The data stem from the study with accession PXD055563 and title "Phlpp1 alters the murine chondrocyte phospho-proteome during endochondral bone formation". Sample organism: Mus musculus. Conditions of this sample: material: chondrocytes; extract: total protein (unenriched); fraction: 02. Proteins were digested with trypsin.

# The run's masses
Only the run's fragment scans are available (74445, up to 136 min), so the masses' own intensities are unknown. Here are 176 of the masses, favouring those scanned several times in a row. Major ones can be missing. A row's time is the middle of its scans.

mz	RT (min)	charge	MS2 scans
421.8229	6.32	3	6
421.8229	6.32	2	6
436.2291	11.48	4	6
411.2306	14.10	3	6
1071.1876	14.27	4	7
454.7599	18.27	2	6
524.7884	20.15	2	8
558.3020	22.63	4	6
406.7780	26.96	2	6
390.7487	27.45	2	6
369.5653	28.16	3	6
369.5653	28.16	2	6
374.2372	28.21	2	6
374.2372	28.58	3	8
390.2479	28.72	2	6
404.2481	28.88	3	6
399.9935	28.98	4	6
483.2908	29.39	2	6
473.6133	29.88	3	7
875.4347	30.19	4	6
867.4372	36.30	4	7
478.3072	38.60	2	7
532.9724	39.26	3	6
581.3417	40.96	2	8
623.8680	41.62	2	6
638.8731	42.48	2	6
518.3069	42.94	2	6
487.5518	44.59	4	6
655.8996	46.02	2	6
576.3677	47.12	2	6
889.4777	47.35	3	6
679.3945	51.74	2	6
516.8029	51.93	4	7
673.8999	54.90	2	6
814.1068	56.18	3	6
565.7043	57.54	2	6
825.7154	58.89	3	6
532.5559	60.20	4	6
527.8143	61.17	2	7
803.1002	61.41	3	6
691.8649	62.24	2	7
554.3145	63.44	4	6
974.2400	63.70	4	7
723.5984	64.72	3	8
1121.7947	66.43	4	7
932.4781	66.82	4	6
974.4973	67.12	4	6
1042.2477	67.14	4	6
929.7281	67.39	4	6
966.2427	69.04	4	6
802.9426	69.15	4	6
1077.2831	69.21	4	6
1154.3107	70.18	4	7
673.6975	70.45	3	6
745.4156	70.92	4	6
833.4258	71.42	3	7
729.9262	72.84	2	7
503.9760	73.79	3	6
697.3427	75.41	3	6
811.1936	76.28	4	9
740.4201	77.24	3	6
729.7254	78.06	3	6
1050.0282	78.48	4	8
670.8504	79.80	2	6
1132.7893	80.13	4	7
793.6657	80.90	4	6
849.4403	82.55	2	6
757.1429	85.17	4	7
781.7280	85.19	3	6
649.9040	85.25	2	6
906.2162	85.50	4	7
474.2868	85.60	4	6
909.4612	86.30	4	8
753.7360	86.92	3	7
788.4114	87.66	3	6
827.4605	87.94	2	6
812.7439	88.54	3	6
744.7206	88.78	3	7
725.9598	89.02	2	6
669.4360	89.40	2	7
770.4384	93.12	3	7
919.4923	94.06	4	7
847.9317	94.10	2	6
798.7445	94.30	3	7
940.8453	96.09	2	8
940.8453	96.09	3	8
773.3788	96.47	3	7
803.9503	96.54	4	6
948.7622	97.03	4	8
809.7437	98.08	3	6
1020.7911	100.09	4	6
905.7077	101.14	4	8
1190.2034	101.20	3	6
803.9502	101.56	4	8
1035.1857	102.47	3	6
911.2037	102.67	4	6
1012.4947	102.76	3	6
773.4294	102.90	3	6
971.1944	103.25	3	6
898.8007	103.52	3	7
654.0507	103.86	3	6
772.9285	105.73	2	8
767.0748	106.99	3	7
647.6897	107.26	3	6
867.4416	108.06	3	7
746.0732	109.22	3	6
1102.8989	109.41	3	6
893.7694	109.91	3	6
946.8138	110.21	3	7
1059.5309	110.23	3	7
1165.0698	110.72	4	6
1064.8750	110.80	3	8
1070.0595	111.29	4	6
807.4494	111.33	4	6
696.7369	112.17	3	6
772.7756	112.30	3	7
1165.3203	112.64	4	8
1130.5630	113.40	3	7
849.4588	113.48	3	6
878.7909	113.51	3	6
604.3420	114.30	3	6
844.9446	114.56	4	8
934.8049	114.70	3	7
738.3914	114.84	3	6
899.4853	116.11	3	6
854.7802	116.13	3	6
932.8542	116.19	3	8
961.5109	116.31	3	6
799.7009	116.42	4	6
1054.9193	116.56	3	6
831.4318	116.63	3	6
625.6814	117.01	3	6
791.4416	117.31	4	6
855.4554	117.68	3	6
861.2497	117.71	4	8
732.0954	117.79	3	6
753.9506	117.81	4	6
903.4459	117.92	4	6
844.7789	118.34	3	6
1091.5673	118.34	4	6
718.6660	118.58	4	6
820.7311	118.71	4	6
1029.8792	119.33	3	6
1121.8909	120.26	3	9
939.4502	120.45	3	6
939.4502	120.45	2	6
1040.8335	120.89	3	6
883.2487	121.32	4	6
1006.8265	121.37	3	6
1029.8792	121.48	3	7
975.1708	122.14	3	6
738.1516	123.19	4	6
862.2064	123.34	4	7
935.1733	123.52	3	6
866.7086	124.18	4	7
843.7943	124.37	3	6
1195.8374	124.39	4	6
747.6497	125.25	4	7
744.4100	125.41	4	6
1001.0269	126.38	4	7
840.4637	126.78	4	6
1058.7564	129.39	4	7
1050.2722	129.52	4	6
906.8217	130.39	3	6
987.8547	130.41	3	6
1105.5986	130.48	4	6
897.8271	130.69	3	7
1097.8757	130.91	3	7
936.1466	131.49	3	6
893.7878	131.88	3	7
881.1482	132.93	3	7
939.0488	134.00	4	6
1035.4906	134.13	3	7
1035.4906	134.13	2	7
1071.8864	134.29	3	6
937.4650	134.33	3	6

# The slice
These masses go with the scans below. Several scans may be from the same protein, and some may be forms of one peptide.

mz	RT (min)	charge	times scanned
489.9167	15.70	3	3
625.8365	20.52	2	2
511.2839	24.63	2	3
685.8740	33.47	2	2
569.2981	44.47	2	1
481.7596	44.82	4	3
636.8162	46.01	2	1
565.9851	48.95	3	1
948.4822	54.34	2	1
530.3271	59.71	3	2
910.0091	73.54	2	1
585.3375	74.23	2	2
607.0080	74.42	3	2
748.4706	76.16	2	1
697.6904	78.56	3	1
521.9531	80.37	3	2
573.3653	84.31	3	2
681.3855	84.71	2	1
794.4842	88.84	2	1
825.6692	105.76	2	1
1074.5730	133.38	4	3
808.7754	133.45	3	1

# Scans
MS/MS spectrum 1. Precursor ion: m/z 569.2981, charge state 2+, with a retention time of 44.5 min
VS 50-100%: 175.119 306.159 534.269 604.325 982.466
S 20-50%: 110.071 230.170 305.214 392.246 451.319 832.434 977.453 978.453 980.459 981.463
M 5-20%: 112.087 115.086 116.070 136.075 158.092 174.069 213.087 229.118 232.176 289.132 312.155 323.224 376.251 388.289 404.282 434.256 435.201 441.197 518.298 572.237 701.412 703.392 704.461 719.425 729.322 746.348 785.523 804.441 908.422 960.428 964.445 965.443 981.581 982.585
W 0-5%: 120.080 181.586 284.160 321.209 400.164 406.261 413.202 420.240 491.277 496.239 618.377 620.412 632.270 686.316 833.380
Fragment annotation: 112.087 = imm(R-NH3), 158.092 = y1-NH3, 175.119 = y1, 289.132 = y2-NH3, 305.214 = intact tag, 306.159 = y2, 312.155 = int. PDV, 392.246 = b1, 435.201 = y3, 441.197 = int. PDVE, 534.269 = y4, 572.237 = int. PDVEM, 604.325 = b3, 632.270 = y5-NH3, 703.392 = b4, 729.322 = y6-NH3, 746.348 = y6, 804.441 = a5, 832.434 = b5
Candidate: (tmtpro)-SPDVEMR
Match probability: 0.99

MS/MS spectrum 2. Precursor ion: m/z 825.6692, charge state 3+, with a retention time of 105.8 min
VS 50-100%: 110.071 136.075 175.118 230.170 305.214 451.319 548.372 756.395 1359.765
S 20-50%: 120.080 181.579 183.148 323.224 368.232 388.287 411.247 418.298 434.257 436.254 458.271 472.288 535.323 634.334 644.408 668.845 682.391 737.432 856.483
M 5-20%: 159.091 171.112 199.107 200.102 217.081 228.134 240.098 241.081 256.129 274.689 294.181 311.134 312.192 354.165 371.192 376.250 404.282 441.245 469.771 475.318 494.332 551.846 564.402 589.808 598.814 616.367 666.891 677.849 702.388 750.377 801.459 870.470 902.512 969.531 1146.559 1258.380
Fragment annotation: no assignments
Candidate: unidentified

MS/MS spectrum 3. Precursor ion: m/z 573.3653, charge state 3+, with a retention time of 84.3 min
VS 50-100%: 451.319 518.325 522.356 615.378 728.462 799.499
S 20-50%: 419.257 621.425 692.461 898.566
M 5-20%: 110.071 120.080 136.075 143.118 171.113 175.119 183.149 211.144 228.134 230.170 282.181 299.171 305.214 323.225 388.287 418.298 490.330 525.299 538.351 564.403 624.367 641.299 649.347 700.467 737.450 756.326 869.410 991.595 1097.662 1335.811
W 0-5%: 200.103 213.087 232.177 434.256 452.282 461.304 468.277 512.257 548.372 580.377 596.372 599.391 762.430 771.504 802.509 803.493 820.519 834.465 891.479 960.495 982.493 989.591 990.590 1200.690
Fragment annotation: 143.118 = int. AV-CO, 171.113 = int. AV, 183.149 = int. PI-CO, 200.103 = int. QA, 211.144 = int. PI, 228.134 = int. VQ, 282.181 = int. PIA, 299.171 = int. AVQ, 305.214 = intact tag, 419.257 = b1, 451.319 = y1, 490.330 = a2, 518.325 = b2, 522.356 = y2, 615.378 = b3, 621.425 = y3, 692.461 = y4, 700.467 = a4, 728.462 = b4, 771.504 = a5, 799.499 = b5, 803.493 = y5-NH3, 820.519 = y5, 898.566 = b6, 1097.662 = b8
Candidate: (tmtpro)-NVPIAVQAVAK(tmtpro)
Match probability: 0.99

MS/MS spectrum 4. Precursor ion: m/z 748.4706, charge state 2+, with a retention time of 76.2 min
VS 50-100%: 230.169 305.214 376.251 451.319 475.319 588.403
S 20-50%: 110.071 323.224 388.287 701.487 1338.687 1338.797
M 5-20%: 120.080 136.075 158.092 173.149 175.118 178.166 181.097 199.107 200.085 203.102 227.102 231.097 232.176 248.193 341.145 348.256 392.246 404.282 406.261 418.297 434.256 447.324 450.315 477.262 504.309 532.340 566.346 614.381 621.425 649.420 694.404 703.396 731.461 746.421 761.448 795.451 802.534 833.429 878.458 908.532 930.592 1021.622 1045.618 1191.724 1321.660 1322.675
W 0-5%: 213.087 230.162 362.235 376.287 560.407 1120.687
Fragment annotation: 305.214 = intact tag, 348.256 = a1, 376.251 = b1, 447.324 = a2, 451.319 = y1, 475.319 = b2, 560.407 = a3, 566.346 = y2, 588.403 = b3, 694.404 = y3, 701.487 = b4, 795.451 = y4, 802.534 = b5, 908.532 = y5, 930.592 = b6, 1021.622 = y6, 1045.618 = b7, 1120.687 = y7
Candidate: (tmtpro)-AVLLTQDK(tmtpro)
Match probability: 0.99

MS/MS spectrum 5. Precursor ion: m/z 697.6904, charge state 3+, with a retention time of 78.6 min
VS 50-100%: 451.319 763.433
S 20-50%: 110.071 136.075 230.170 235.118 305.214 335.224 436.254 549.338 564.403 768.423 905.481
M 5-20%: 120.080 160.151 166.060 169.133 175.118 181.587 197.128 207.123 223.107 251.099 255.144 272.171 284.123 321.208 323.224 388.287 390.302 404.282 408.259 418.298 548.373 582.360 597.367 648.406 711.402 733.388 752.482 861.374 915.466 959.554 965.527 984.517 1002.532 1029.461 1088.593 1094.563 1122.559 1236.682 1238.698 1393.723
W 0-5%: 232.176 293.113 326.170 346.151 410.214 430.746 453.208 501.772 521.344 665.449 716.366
Fragment annotation: 120.080 = imm(F), 136.075 = imm(Y), 305.214 = intact tag, 451.319 = y1, 453.208 = b5-NH3, 564.403 = y2, 665.449 = y3, 752.482 = y4, 861.374 = b8, 1029.461 = b10-H2O
Candidate: VGAQNFEDVSYESTLK(tmtpro)
Match probability: 0.90

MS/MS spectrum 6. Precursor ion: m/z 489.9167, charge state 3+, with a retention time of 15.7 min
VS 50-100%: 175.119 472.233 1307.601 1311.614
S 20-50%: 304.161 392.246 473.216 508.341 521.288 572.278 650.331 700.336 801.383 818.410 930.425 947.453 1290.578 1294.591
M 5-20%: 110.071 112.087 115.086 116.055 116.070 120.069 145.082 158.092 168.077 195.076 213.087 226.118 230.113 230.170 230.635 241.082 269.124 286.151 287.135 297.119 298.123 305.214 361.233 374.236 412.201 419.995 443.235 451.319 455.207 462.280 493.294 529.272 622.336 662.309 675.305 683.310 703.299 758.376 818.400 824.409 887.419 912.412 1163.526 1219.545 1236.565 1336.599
Fragment annotation: 112.087 = imm(R-NH3), 158.092 = y1-NH3, 175.119 = y1, 230.635 = y3²⁺, 286.151 = y2-H2O, 287.135 = y2-NH3, 304.161 = y2, 305.214 = intact tag, 392.246 = b1, 443.235 = y3-NH3, 493.294 = a2, 521.288 = b2, 572.278 = y4-NH3, 622.336 = a3, 650.331 = b3, 700.336 = y5-NH3, 801.383 = y6-NH3, 818.410 = y6, 930.425 = y7-NH3, 947.453 = y7
Candidate: (tmtpro)-SEETQERER
Match probability: 0.99

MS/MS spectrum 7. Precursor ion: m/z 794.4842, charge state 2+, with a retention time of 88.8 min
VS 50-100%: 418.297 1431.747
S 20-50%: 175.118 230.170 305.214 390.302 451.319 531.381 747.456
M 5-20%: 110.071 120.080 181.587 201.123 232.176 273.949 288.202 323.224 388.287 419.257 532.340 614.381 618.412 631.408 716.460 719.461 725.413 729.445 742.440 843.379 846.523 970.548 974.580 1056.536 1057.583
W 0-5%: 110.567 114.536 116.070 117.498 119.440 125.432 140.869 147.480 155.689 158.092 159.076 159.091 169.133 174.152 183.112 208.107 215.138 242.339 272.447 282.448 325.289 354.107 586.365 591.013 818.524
Fragment annotation: 305.214 = intact tag, 390.302 = a1, 418.297 = b1, 451.319 = y1, 531.381 = b2, 614.381 = y2, 618.412 = b3, 719.461 = a4, 725.413 = y3-NH3, 729.445 = b4-H2O, 742.440 = y3, 747.456 = b4, 818.524 = a5, 846.523 = b5, 970.548 = y5, 974.580 = b6, 1057.583 = y6
Candidate: (tmtpro)-LLSEVQYK(tmtpro)
Match probability: 0.99

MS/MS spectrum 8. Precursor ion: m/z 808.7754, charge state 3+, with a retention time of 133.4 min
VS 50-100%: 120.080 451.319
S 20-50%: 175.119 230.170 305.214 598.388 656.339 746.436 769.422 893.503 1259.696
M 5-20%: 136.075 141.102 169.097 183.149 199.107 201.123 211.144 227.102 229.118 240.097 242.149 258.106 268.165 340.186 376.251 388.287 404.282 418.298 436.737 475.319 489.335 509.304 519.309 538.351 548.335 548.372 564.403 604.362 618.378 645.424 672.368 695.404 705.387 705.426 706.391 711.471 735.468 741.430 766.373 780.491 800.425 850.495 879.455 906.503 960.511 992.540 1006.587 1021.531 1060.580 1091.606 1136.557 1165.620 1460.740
Fragment annotation: 120.080 = imm(F), 175.119 = y1, 268.165 = int. PLG, 305.214 = intact tag, 509.304 = b2, 656.339 = b3, 705.426 = b4-CH4SO, 741.430 = a4, 766.373 = y6, 769.422 = b4, 879.455 = y7, 992.540 = y8, 1091.606 = y9, 1165.620 = b8, 1259.696 = y11
Candidate: (tmtpro)-FGM(ox)LPLGEPAVLISEFLDR
Match probability: 0.98
Further peaks fit a co-eluting peptide: (tmtpro)-ALEQFLQEYFDGNLK(tmtpro)/3 at m/z 808.44, with 451.319 = y1, 489.335 = b2, 564.403 = y2, 618.378 = b3, 735.468 = y4, 746.436 = b4, 850.495 = y5, 893.503 = b5, 1006.587 = b6

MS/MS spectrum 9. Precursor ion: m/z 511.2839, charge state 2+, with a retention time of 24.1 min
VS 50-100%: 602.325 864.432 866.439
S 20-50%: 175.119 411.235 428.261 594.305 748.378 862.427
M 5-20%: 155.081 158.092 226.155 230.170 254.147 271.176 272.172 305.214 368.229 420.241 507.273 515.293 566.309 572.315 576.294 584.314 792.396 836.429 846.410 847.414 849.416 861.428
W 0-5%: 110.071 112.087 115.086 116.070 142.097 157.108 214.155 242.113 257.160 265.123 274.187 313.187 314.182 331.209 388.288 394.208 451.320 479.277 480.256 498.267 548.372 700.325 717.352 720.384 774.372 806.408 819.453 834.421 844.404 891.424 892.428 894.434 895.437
Fragment annotation: 112.087 = imm(R-NH3), 155.081 = int. PG, 157.108 = y1-H2O, 158.092 = y1-NH3, 175.119 = y1, 242.113 = int. SPG, 254.147 = int. PGV, 257.160 = y2-NH3, 274.187 = y2, 305.214 = intact tag, 314.182 = y3-NH3, 331.209 = y3, 411.235 = y4-NH3, 420.241 = b1, 428.261 = y4, 479.277 = a2, 498.267 = y5-NH3, 507.273 = b2, 515.293 = y5, 566.309 = a3, 576.294 = b3-H2O, 584.314 = y6-H2O, 594.305 = b3, 602.325 = y6, 720.384 = a5, 748.378 = b5
Candidate: (tmtpro)-DSSPGVR
Match probability: 0.99

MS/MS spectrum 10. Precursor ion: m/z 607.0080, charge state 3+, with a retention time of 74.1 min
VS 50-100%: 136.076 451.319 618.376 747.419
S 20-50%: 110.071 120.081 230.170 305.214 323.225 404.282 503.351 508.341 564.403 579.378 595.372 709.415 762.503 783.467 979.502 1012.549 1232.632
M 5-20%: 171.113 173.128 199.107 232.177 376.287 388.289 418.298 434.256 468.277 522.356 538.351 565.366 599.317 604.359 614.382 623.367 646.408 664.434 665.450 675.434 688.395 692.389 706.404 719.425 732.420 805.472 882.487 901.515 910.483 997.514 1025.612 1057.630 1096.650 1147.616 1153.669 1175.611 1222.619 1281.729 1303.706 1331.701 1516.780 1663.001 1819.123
Fragment annotation: 136.076 = imm(Y), 305.214 = intact tag, 376.287 = a1, 404.282 = b1, 451.319 = y1, 503.351 = b2, 508.341 = y2, 595.372 = y3, 618.376 = b3, 692.389 = y4-NH3, 709.415 = y4, 719.425 = a4, 747.419 = b4, 805.472 = y5-NH3, 882.487 = a5, 910.483 = b5, 979.502 = b6-H2O, 997.514 = b6
Candidate: (tmtpro)-VVDEYSLNSGK(tmtpro)
Match probability: 0.99

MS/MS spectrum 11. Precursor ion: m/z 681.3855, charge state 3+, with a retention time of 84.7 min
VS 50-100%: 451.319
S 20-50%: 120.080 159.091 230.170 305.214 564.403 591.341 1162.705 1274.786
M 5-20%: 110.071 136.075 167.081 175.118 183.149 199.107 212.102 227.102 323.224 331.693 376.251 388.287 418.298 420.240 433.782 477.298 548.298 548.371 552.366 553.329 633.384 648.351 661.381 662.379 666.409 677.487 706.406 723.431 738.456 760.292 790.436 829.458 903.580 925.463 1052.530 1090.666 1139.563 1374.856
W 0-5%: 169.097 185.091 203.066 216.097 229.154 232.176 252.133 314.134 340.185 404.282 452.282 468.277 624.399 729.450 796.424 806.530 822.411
Fragment annotation: 120.080 = imm(F), 305.214 = intact tag, 314.134 = int. SPE, 340.185 = int. PEI, 376.251 = b1, 451.319 = y1, 477.298 = b2, 553.329 = y7²⁺, 564.403 = y2, 591.341 = b3, 662.379 = b4, 677.487 = y3, 790.436 = b5, 806.530 = y4, 903.580 = y5, 1052.530 = b7, 1139.563 = b8
Candidate: (tmtpro)-ATNAQFDSPEILK(tmtpro)
Match probability: 0.99

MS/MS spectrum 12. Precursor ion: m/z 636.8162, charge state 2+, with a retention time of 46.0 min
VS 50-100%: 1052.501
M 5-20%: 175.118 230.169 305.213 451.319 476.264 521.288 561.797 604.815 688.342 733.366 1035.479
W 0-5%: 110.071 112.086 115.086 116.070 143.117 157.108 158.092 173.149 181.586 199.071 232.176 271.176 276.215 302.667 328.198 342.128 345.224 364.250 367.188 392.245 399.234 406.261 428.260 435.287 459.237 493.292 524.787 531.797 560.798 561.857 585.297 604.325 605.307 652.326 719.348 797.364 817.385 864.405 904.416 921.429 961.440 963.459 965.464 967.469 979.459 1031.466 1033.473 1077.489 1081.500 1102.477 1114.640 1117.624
Fragment annotation: 112.086 = imm(R-NH3), 157.108 = y1-H2O, 158.092 = y1-NH3, 175.118 = y1, 271.176 = y2-NH3, 305.213 = intact tag, 328.198 = y3-NH3, 345.224 = y3, 364.250 = a1, 392.245 = b1, 459.237 = y4-NH3, 476.264 = y4, 493.292 = a2, 521.288 = b2, 604.325 = b3-CH4SO, 604.815 = precursor-CH4SO²⁺, 605.307 = y5, 688.342 = y6-CH4SO, 733.366 = b4-CH4SO, 797.364 = b4, 817.385 = y7-CH4SO, 864.405 = b5-CH4SO, 921.429 = b6-CH4SO
Candidate: (tmtpro)-SEM(ox)EMGLR
Match probability: 0.99

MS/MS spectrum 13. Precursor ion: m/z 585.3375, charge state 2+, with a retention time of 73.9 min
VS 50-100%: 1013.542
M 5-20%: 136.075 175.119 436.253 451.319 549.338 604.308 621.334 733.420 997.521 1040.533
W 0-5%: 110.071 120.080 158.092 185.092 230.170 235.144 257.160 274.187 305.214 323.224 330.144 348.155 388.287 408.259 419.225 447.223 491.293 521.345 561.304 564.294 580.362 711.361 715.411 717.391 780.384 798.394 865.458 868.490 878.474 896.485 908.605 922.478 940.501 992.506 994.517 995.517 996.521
Fragment annotation: 136.075 = imm(Y), 158.092 = y1-NH3, 175.119 = y1, 257.160 = y2-NH3, 274.187 = y2, 305.214 = intact tag, 330.144 = int. PSY-H2O, 348.155 = int. PSY, 408.259 = a1, 436.253 = b1, 447.223 = int. PSYV, 521.345 = a2, 549.338 = b2, 604.308 = y5-NH3, 621.334 = y5, 715.411 = b4-H2O, 717.391 = y6-NH3, 733.420 = b4, 868.490 = a5, 878.474 = b5-H2O, 896.485 = b5
Candidate: (tmtpro)-MLPSYVR
Match probability: 0.99

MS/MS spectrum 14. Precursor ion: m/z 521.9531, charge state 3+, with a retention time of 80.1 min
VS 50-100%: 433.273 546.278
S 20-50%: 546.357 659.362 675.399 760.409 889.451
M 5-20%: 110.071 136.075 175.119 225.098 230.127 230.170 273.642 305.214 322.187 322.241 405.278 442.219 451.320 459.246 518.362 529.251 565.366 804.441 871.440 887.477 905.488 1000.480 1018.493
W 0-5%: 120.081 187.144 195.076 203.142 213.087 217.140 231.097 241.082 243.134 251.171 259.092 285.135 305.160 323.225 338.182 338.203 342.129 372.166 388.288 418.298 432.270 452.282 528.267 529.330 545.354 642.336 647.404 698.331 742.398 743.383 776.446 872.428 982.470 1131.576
Fragment annotation: 110.071 = imm(H), 120.081 = imm(F), 175.119 = y1, 213.087 = int. ET-H2O, 225.098 = int. SH, 230.127 = y3²⁺, 231.097 = int. ET, 241.082 = int. EE-H2O, 243.134 = int. IE, 259.092 = int. EE, 273.642 = y4²⁺, 285.135 = int. HF, 305.160 = y2-NH3, 305.214 = intact tag, 322.187 = y2, 338.182 = int. LSH, 372.166 = int. SHF, 405.278 = a1, 433.273 = b1, 442.219 = y3-NH3, 459.246 = y3, 518.362 = a2, 528.267 = y4-H2O, 529.251 = y4-NH3, 529.330 = b2-NH3, 546.278 = y4, 546.357 = b2, 642.336 = y5-NH3, 647.404 = a3, 659.362 = y5, 675.399 = b3, 742.398 = y6-H2O, 743.383 = y6-NH3, 760.409 = y6, 776.446 = a4, 804.441 = b4, 871.440 = y7-H2O, 872.428 = y7-NH3, 887.477 = b5-H2O, 889.451 = y7, 905.488 = b5, 1000.480 = y8-H2O, 1018.493 = y8, 1131.576 = y9
Candidate: (tmtpro)-QIEETLSHFR
Match probability: 0.99

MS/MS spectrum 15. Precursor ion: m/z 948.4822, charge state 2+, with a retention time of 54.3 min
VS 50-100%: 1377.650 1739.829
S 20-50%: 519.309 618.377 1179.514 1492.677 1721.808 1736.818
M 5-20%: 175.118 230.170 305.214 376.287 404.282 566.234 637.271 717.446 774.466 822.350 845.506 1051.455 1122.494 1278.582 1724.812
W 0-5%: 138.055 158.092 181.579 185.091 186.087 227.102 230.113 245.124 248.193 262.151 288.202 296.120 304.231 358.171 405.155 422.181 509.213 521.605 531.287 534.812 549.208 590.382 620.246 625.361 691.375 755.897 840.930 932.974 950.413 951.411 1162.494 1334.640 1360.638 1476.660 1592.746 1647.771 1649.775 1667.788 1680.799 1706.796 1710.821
Fragment annotation: 158.092 = y1-NH3, 175.118 = y1, 186.087 = int. QG, 230.113 = int. TQ, 245.124 = y2-NH3, 262.151 = y2, 305.214 = intact tag, 358.171 = int. GATQ, 376.287 = a1, 404.282 = b1, 405.155 = y3-NH3, 422.181 = y3, 509.213 = y4, 519.309 = b2, 549.208 = y5-NH3, 566.234 = y5, 590.382 = a3, 618.377 = b3, 620.246 = y6-NH3, 637.271 = y6, 717.446 = b4, 774.466 = b5, 822.350 = y8, 845.506 = b6, 950.413 = y9, 951.411 = y9 iso1, 1051.455 = y10, 1122.494 = y11, 1162.494 = y12-NH3, 1179.514 = y12, 1278.582 = y13, 1377.650 = y14, 1492.677 = y15
Candidate: (tmtpro)-VDVVGATQGQAGSC(cam)SR
Match probability: 0.99

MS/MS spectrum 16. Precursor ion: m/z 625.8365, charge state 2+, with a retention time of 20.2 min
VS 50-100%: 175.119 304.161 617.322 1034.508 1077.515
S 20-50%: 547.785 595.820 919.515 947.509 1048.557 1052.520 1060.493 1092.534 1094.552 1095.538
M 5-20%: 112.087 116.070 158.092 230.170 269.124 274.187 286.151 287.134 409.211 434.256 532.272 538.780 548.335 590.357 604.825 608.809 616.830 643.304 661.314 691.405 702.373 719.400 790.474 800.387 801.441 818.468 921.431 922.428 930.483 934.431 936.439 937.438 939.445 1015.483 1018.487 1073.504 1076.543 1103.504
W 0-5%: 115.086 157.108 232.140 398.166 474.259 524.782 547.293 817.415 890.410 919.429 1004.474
Fragment annotation: 112.087 = imm(R-NH3), 157.108 = y1-H2O, 158.092 = y1-NH3, 175.119 = y1, 286.151 = y2-H2O, 287.134 = y2-NH3, 304.161 = y2, 409.211 = y6²⁺, 434.256 = b1, 474.259 = b5²⁺, 532.272 = y4, 538.780 = b6²⁺, 590.357 = b2, 616.830 = precursor-H2O²⁺, 617.322 = precursor-NH3²⁺, 643.304 = y5-H2O, 661.314 = y5, 691.405 = a3, 702.373 = b3-NH3, 719.400 = b3, 790.474 = a4, 800.387 = y6-NH3, 801.441 = b4-NH3, 817.415 = y6, 818.468 = b4, 919.515 = a5, 930.483 = b5-NH3, 947.509 = b5, 1048.557 = a6, 1076.543 = b6
Candidate: (tmtpro)-EREVEER
Match probability: 0.99

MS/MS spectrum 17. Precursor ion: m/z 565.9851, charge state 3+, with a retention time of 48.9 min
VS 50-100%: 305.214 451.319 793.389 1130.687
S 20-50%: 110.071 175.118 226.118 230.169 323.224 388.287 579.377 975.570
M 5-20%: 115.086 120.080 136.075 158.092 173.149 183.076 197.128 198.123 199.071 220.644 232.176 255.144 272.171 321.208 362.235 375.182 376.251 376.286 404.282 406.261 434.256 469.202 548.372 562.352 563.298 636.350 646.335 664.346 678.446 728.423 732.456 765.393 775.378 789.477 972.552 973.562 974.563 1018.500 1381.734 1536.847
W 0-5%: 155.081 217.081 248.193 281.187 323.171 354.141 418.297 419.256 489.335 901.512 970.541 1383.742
Fragment annotation: 305.214 = intact tag, 406.261 = a1, 434.256 = b1, 451.319 = y1, 562.352 = y2-NH3, 563.298 = b2, 579.377 = y2, 636.350 = a3, 646.335 = b3-H2O, 664.346 = b3, 678.446 = y3, 765.393 = a4, 775.378 = b4-H2O, 789.477 = y4-NH3, 793.389 = b4, 1018.500 = b6
Candidate: (tmtpro)-EETEPQVQK(tmtpro)
Match probability: 0.99

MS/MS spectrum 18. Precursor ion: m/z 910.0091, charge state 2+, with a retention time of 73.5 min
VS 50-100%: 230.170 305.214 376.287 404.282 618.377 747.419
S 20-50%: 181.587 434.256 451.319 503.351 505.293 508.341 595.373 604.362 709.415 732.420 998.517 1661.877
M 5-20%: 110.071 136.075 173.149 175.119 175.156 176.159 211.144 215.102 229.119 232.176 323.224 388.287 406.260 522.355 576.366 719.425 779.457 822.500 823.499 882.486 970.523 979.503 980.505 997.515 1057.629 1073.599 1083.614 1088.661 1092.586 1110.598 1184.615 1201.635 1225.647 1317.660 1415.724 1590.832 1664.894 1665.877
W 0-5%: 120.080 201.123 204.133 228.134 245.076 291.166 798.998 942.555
Same neutral mass as scan 10, at another charge. Shared peaks include that scan's b2, b3, b4, b6, y1, y2, y3 and y4.
Fragment annotation: 136.075 = imm(Y), 201.123 = int. SL, 215.102 = int. VD, 228.134 = int. LN, 245.076 = int. DE, 305.214 = intact tag, 376.287 = a1, 404.282 = b1, 451.319 = y1, 503.351 = b2, 508.341 = y2, 595.373 = y3, 618.377 = b3, 709.415 = y4, 719.425 = a4, 747.419 = b4, 822.500 = y5, 979.503 = b6-H2O, 997.515 = b6, 1092.586 = b7-H2O, 1110.598 = b7, 1184.615 = y8-NH3, 1201.635 = y8, 1415.724 = y10
Candidate: (tmtpro)-VVDEYSLNSGK(tmtpro)
Match probability: 0.99

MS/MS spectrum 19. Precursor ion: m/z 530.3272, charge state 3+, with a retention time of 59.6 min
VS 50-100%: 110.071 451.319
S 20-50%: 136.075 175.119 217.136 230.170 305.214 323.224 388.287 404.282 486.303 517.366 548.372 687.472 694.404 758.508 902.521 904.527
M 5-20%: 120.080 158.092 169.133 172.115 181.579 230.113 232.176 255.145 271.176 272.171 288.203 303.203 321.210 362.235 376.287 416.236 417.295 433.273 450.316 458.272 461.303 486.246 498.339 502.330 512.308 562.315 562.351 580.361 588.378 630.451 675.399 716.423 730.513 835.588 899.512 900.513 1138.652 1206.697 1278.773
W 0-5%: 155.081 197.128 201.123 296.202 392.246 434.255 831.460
Fragment annotation: 110.071 = imm(H), 305.214 = intact tag, 416.236 = y5²⁺, 433.273 = b1, 451.319 = y1, 588.378 = y2, 730.513 = a4, 758.508 = b4, 831.460 = y5, 1138.652 = b8
Candidate: (tmtpro)-QLVIDAGHK(tmtpro)
Match probability: 0.35

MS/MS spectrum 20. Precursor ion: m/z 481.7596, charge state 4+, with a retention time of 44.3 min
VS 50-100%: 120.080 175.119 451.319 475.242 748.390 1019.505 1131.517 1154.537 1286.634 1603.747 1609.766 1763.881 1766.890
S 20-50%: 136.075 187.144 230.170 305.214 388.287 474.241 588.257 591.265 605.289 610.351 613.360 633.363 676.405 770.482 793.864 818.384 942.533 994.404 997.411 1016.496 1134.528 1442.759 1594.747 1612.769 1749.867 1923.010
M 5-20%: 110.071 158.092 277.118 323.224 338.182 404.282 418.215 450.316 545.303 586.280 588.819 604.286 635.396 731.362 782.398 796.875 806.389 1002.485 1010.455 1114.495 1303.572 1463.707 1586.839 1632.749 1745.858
Fragment annotation: 120.080 = imm(F), 136.075 = imm(Y), 158.092 = y1-NH3, 175.119 = y1, 305.214 = intact tag, 338.182 = y2, 418.215 = b5²⁺, 545.303 = y6²⁺, 588.819 = y7²⁺, 633.363 = b3, 731.362 = b4-NH3, 748.390 = b4, 770.482 = y3, 942.533 = y5, 1154.537 = b8, 1463.707 = y10, 1586.839 = b9
Candidate: (tmtpro)-RGDDSFGDK(tmtpro)YR
Match probability: 0.99

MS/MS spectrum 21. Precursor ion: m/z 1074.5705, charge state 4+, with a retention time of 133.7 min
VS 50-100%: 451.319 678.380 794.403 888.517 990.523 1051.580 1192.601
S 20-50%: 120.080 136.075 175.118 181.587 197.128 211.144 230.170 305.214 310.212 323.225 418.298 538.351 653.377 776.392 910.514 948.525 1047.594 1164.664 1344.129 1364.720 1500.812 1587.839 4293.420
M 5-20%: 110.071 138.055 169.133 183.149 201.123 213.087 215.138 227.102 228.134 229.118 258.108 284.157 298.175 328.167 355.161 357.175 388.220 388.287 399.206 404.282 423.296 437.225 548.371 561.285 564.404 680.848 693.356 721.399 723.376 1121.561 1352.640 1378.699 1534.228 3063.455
Fragment annotation: 298.175 = int. TPV, 305.214 = intact tag, 310.212 = int. VPI, 328.167 = int. PVM, 357.175 = int. QEV, 399.206 = int. PVMA, 423.296 = int. PIVI, 451.319 = y1, 538.351 = y2, 653.377 = y3, 693.356 = b3, 776.392 = b4-H2O, 794.403 = b4, 910.514 = y6, 990.523 = b6, 1121.561 = b7, 1192.601 = b8, 1364.720 = y10, 1378.699 = b10, 1587.839 = y27²⁺
Candidate: (tmtpro)-DC(cam)LTPVMAVSMLTLQEVPIVIMANPDLEGSLDSK(tmtpro)
Match probability: 0.90

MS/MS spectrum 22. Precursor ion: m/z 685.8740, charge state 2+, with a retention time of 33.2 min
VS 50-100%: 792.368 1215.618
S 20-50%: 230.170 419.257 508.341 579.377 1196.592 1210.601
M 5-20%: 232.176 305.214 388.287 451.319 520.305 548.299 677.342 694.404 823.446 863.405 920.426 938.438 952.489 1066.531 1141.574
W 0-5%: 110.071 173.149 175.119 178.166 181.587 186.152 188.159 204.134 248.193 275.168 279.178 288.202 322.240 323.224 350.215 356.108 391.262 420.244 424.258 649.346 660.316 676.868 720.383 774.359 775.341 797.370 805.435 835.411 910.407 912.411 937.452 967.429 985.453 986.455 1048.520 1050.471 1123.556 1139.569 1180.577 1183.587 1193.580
Fragment annotation: 305.214 = intact tag, 391.262 = a1, 419.257 = b1, 451.319 = y1, 508.341 = y2, 520.305 = a2, 548.299 = b2, 579.377 = y3, 649.346 = a3, 660.316 = b3-NH3, 676.868 = precursor-H2O²⁺, 677.342 = b3, 694.404 = y4, 774.359 = b4-H2O, 775.341 = b4-NH3, 792.368 = b4, 805.435 = y5-H2O, 823.446 = y5, 835.411 = a5, 863.405 = b5, 920.426 = b6, 952.489 = y6
Candidate: (tmtpro)-NEEDAGK(tmtpro)
Match probability: 0.99

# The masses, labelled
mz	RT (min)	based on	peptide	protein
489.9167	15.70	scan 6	(tmtpro)-SEETQERER	Eif4b
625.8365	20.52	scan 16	(tmtpro)-EREVEER	Eif4b
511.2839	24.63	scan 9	(tmtpro)-DSSPGVR	Acan
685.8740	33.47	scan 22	(tmtpro)-NEEDAGK(tmtpro)	Hnrnpab
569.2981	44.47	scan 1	(tmtpro)-SPDVEMR	Utp6
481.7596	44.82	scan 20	(tmtpro)-RGDDSFGDK(tmtpro)YR	Eif4b
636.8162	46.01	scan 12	(tmtpro)-SEM(ox)EMGLR	Hk1
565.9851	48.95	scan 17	(tmtpro)-EETEPQVQK(tmtpro)	Thumpd3
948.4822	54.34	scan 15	(tmtpro)-VDVVGATQGQAGSC(cam)SR	Eif4b
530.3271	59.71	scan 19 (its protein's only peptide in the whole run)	(tmtpro)-QLVIDAGHK(tmtpro) (only a guess)	Esco1, if the peptide is right (rests on one peptide)
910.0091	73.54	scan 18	(tmtpro)-VVDEYSLNSGK(tmtpro)	Hk1
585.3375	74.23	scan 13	(tmtpro)-MLPSYVR	Hk1
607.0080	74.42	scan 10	(tmtpro)-VVDEYSLNSGK(tmtpro)	Hk1
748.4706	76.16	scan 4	(tmtpro)-AVLLTQDK(tmtpro)	Thumpd3
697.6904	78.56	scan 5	VGAQNFEDVSYESTLK(tmtpro)	Thop1
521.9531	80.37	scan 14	(tmtpro)-QIEETLSHFR	Hk1
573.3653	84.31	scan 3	(tmtpro)-NVPIAVQAVAK(tmtpro)	Ptgs2
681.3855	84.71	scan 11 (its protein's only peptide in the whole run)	(tmtpro)-ATNAQFDSPEILK(tmtpro)	Tubgcp3 (rests on one peptide)
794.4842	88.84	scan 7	(tmtpro)-LLSEVQYK(tmtpro)	Utp6
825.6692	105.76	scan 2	not assigned	-
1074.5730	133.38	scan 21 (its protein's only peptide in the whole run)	(tmtpro)-DC(cam)LTPVMAVSMLTLQEVPIVIMANPDLEGSLDSK(tmtpro)	Lars2 (rests on one peptide)
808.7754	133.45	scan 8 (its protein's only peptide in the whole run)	(tmtpro)-FGM(ox)LPLGEPAVLISEFLDR	Zc3hc1 (rests on one peptide)

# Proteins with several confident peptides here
- Scans 1 and 7: 2 peptides of U3 small nucleolar RNA-associated protein 6 homolog (Utp6, Q8VCY6). These scans cover residues 367-374 and 419-425 of its 597 residues.
- Scans 4 and 17: 2 peptides of tRNA (guanine(6)-N(2))-methyltransferase THUMP3 (Thumpd3, P97770). These scans cover residues 220-228 and 443-450 of its 505 residues.
- Scans 6, 15, 16 and 20: 4 peptides of Eukaryotic translation initiation factor 4B (Eif4b, Q8BGD9). These scans cover residues 215-225, 373-379, 409-417 and 530-545 of its 611 residues.
- Scans 10, 12, 13, 14 and 18: 4 peptides of Hexokinase-1 (Hk1, P17710). These scans cover residues 525-534, 549-556, 567-573 and 784-794 of its 974 residues.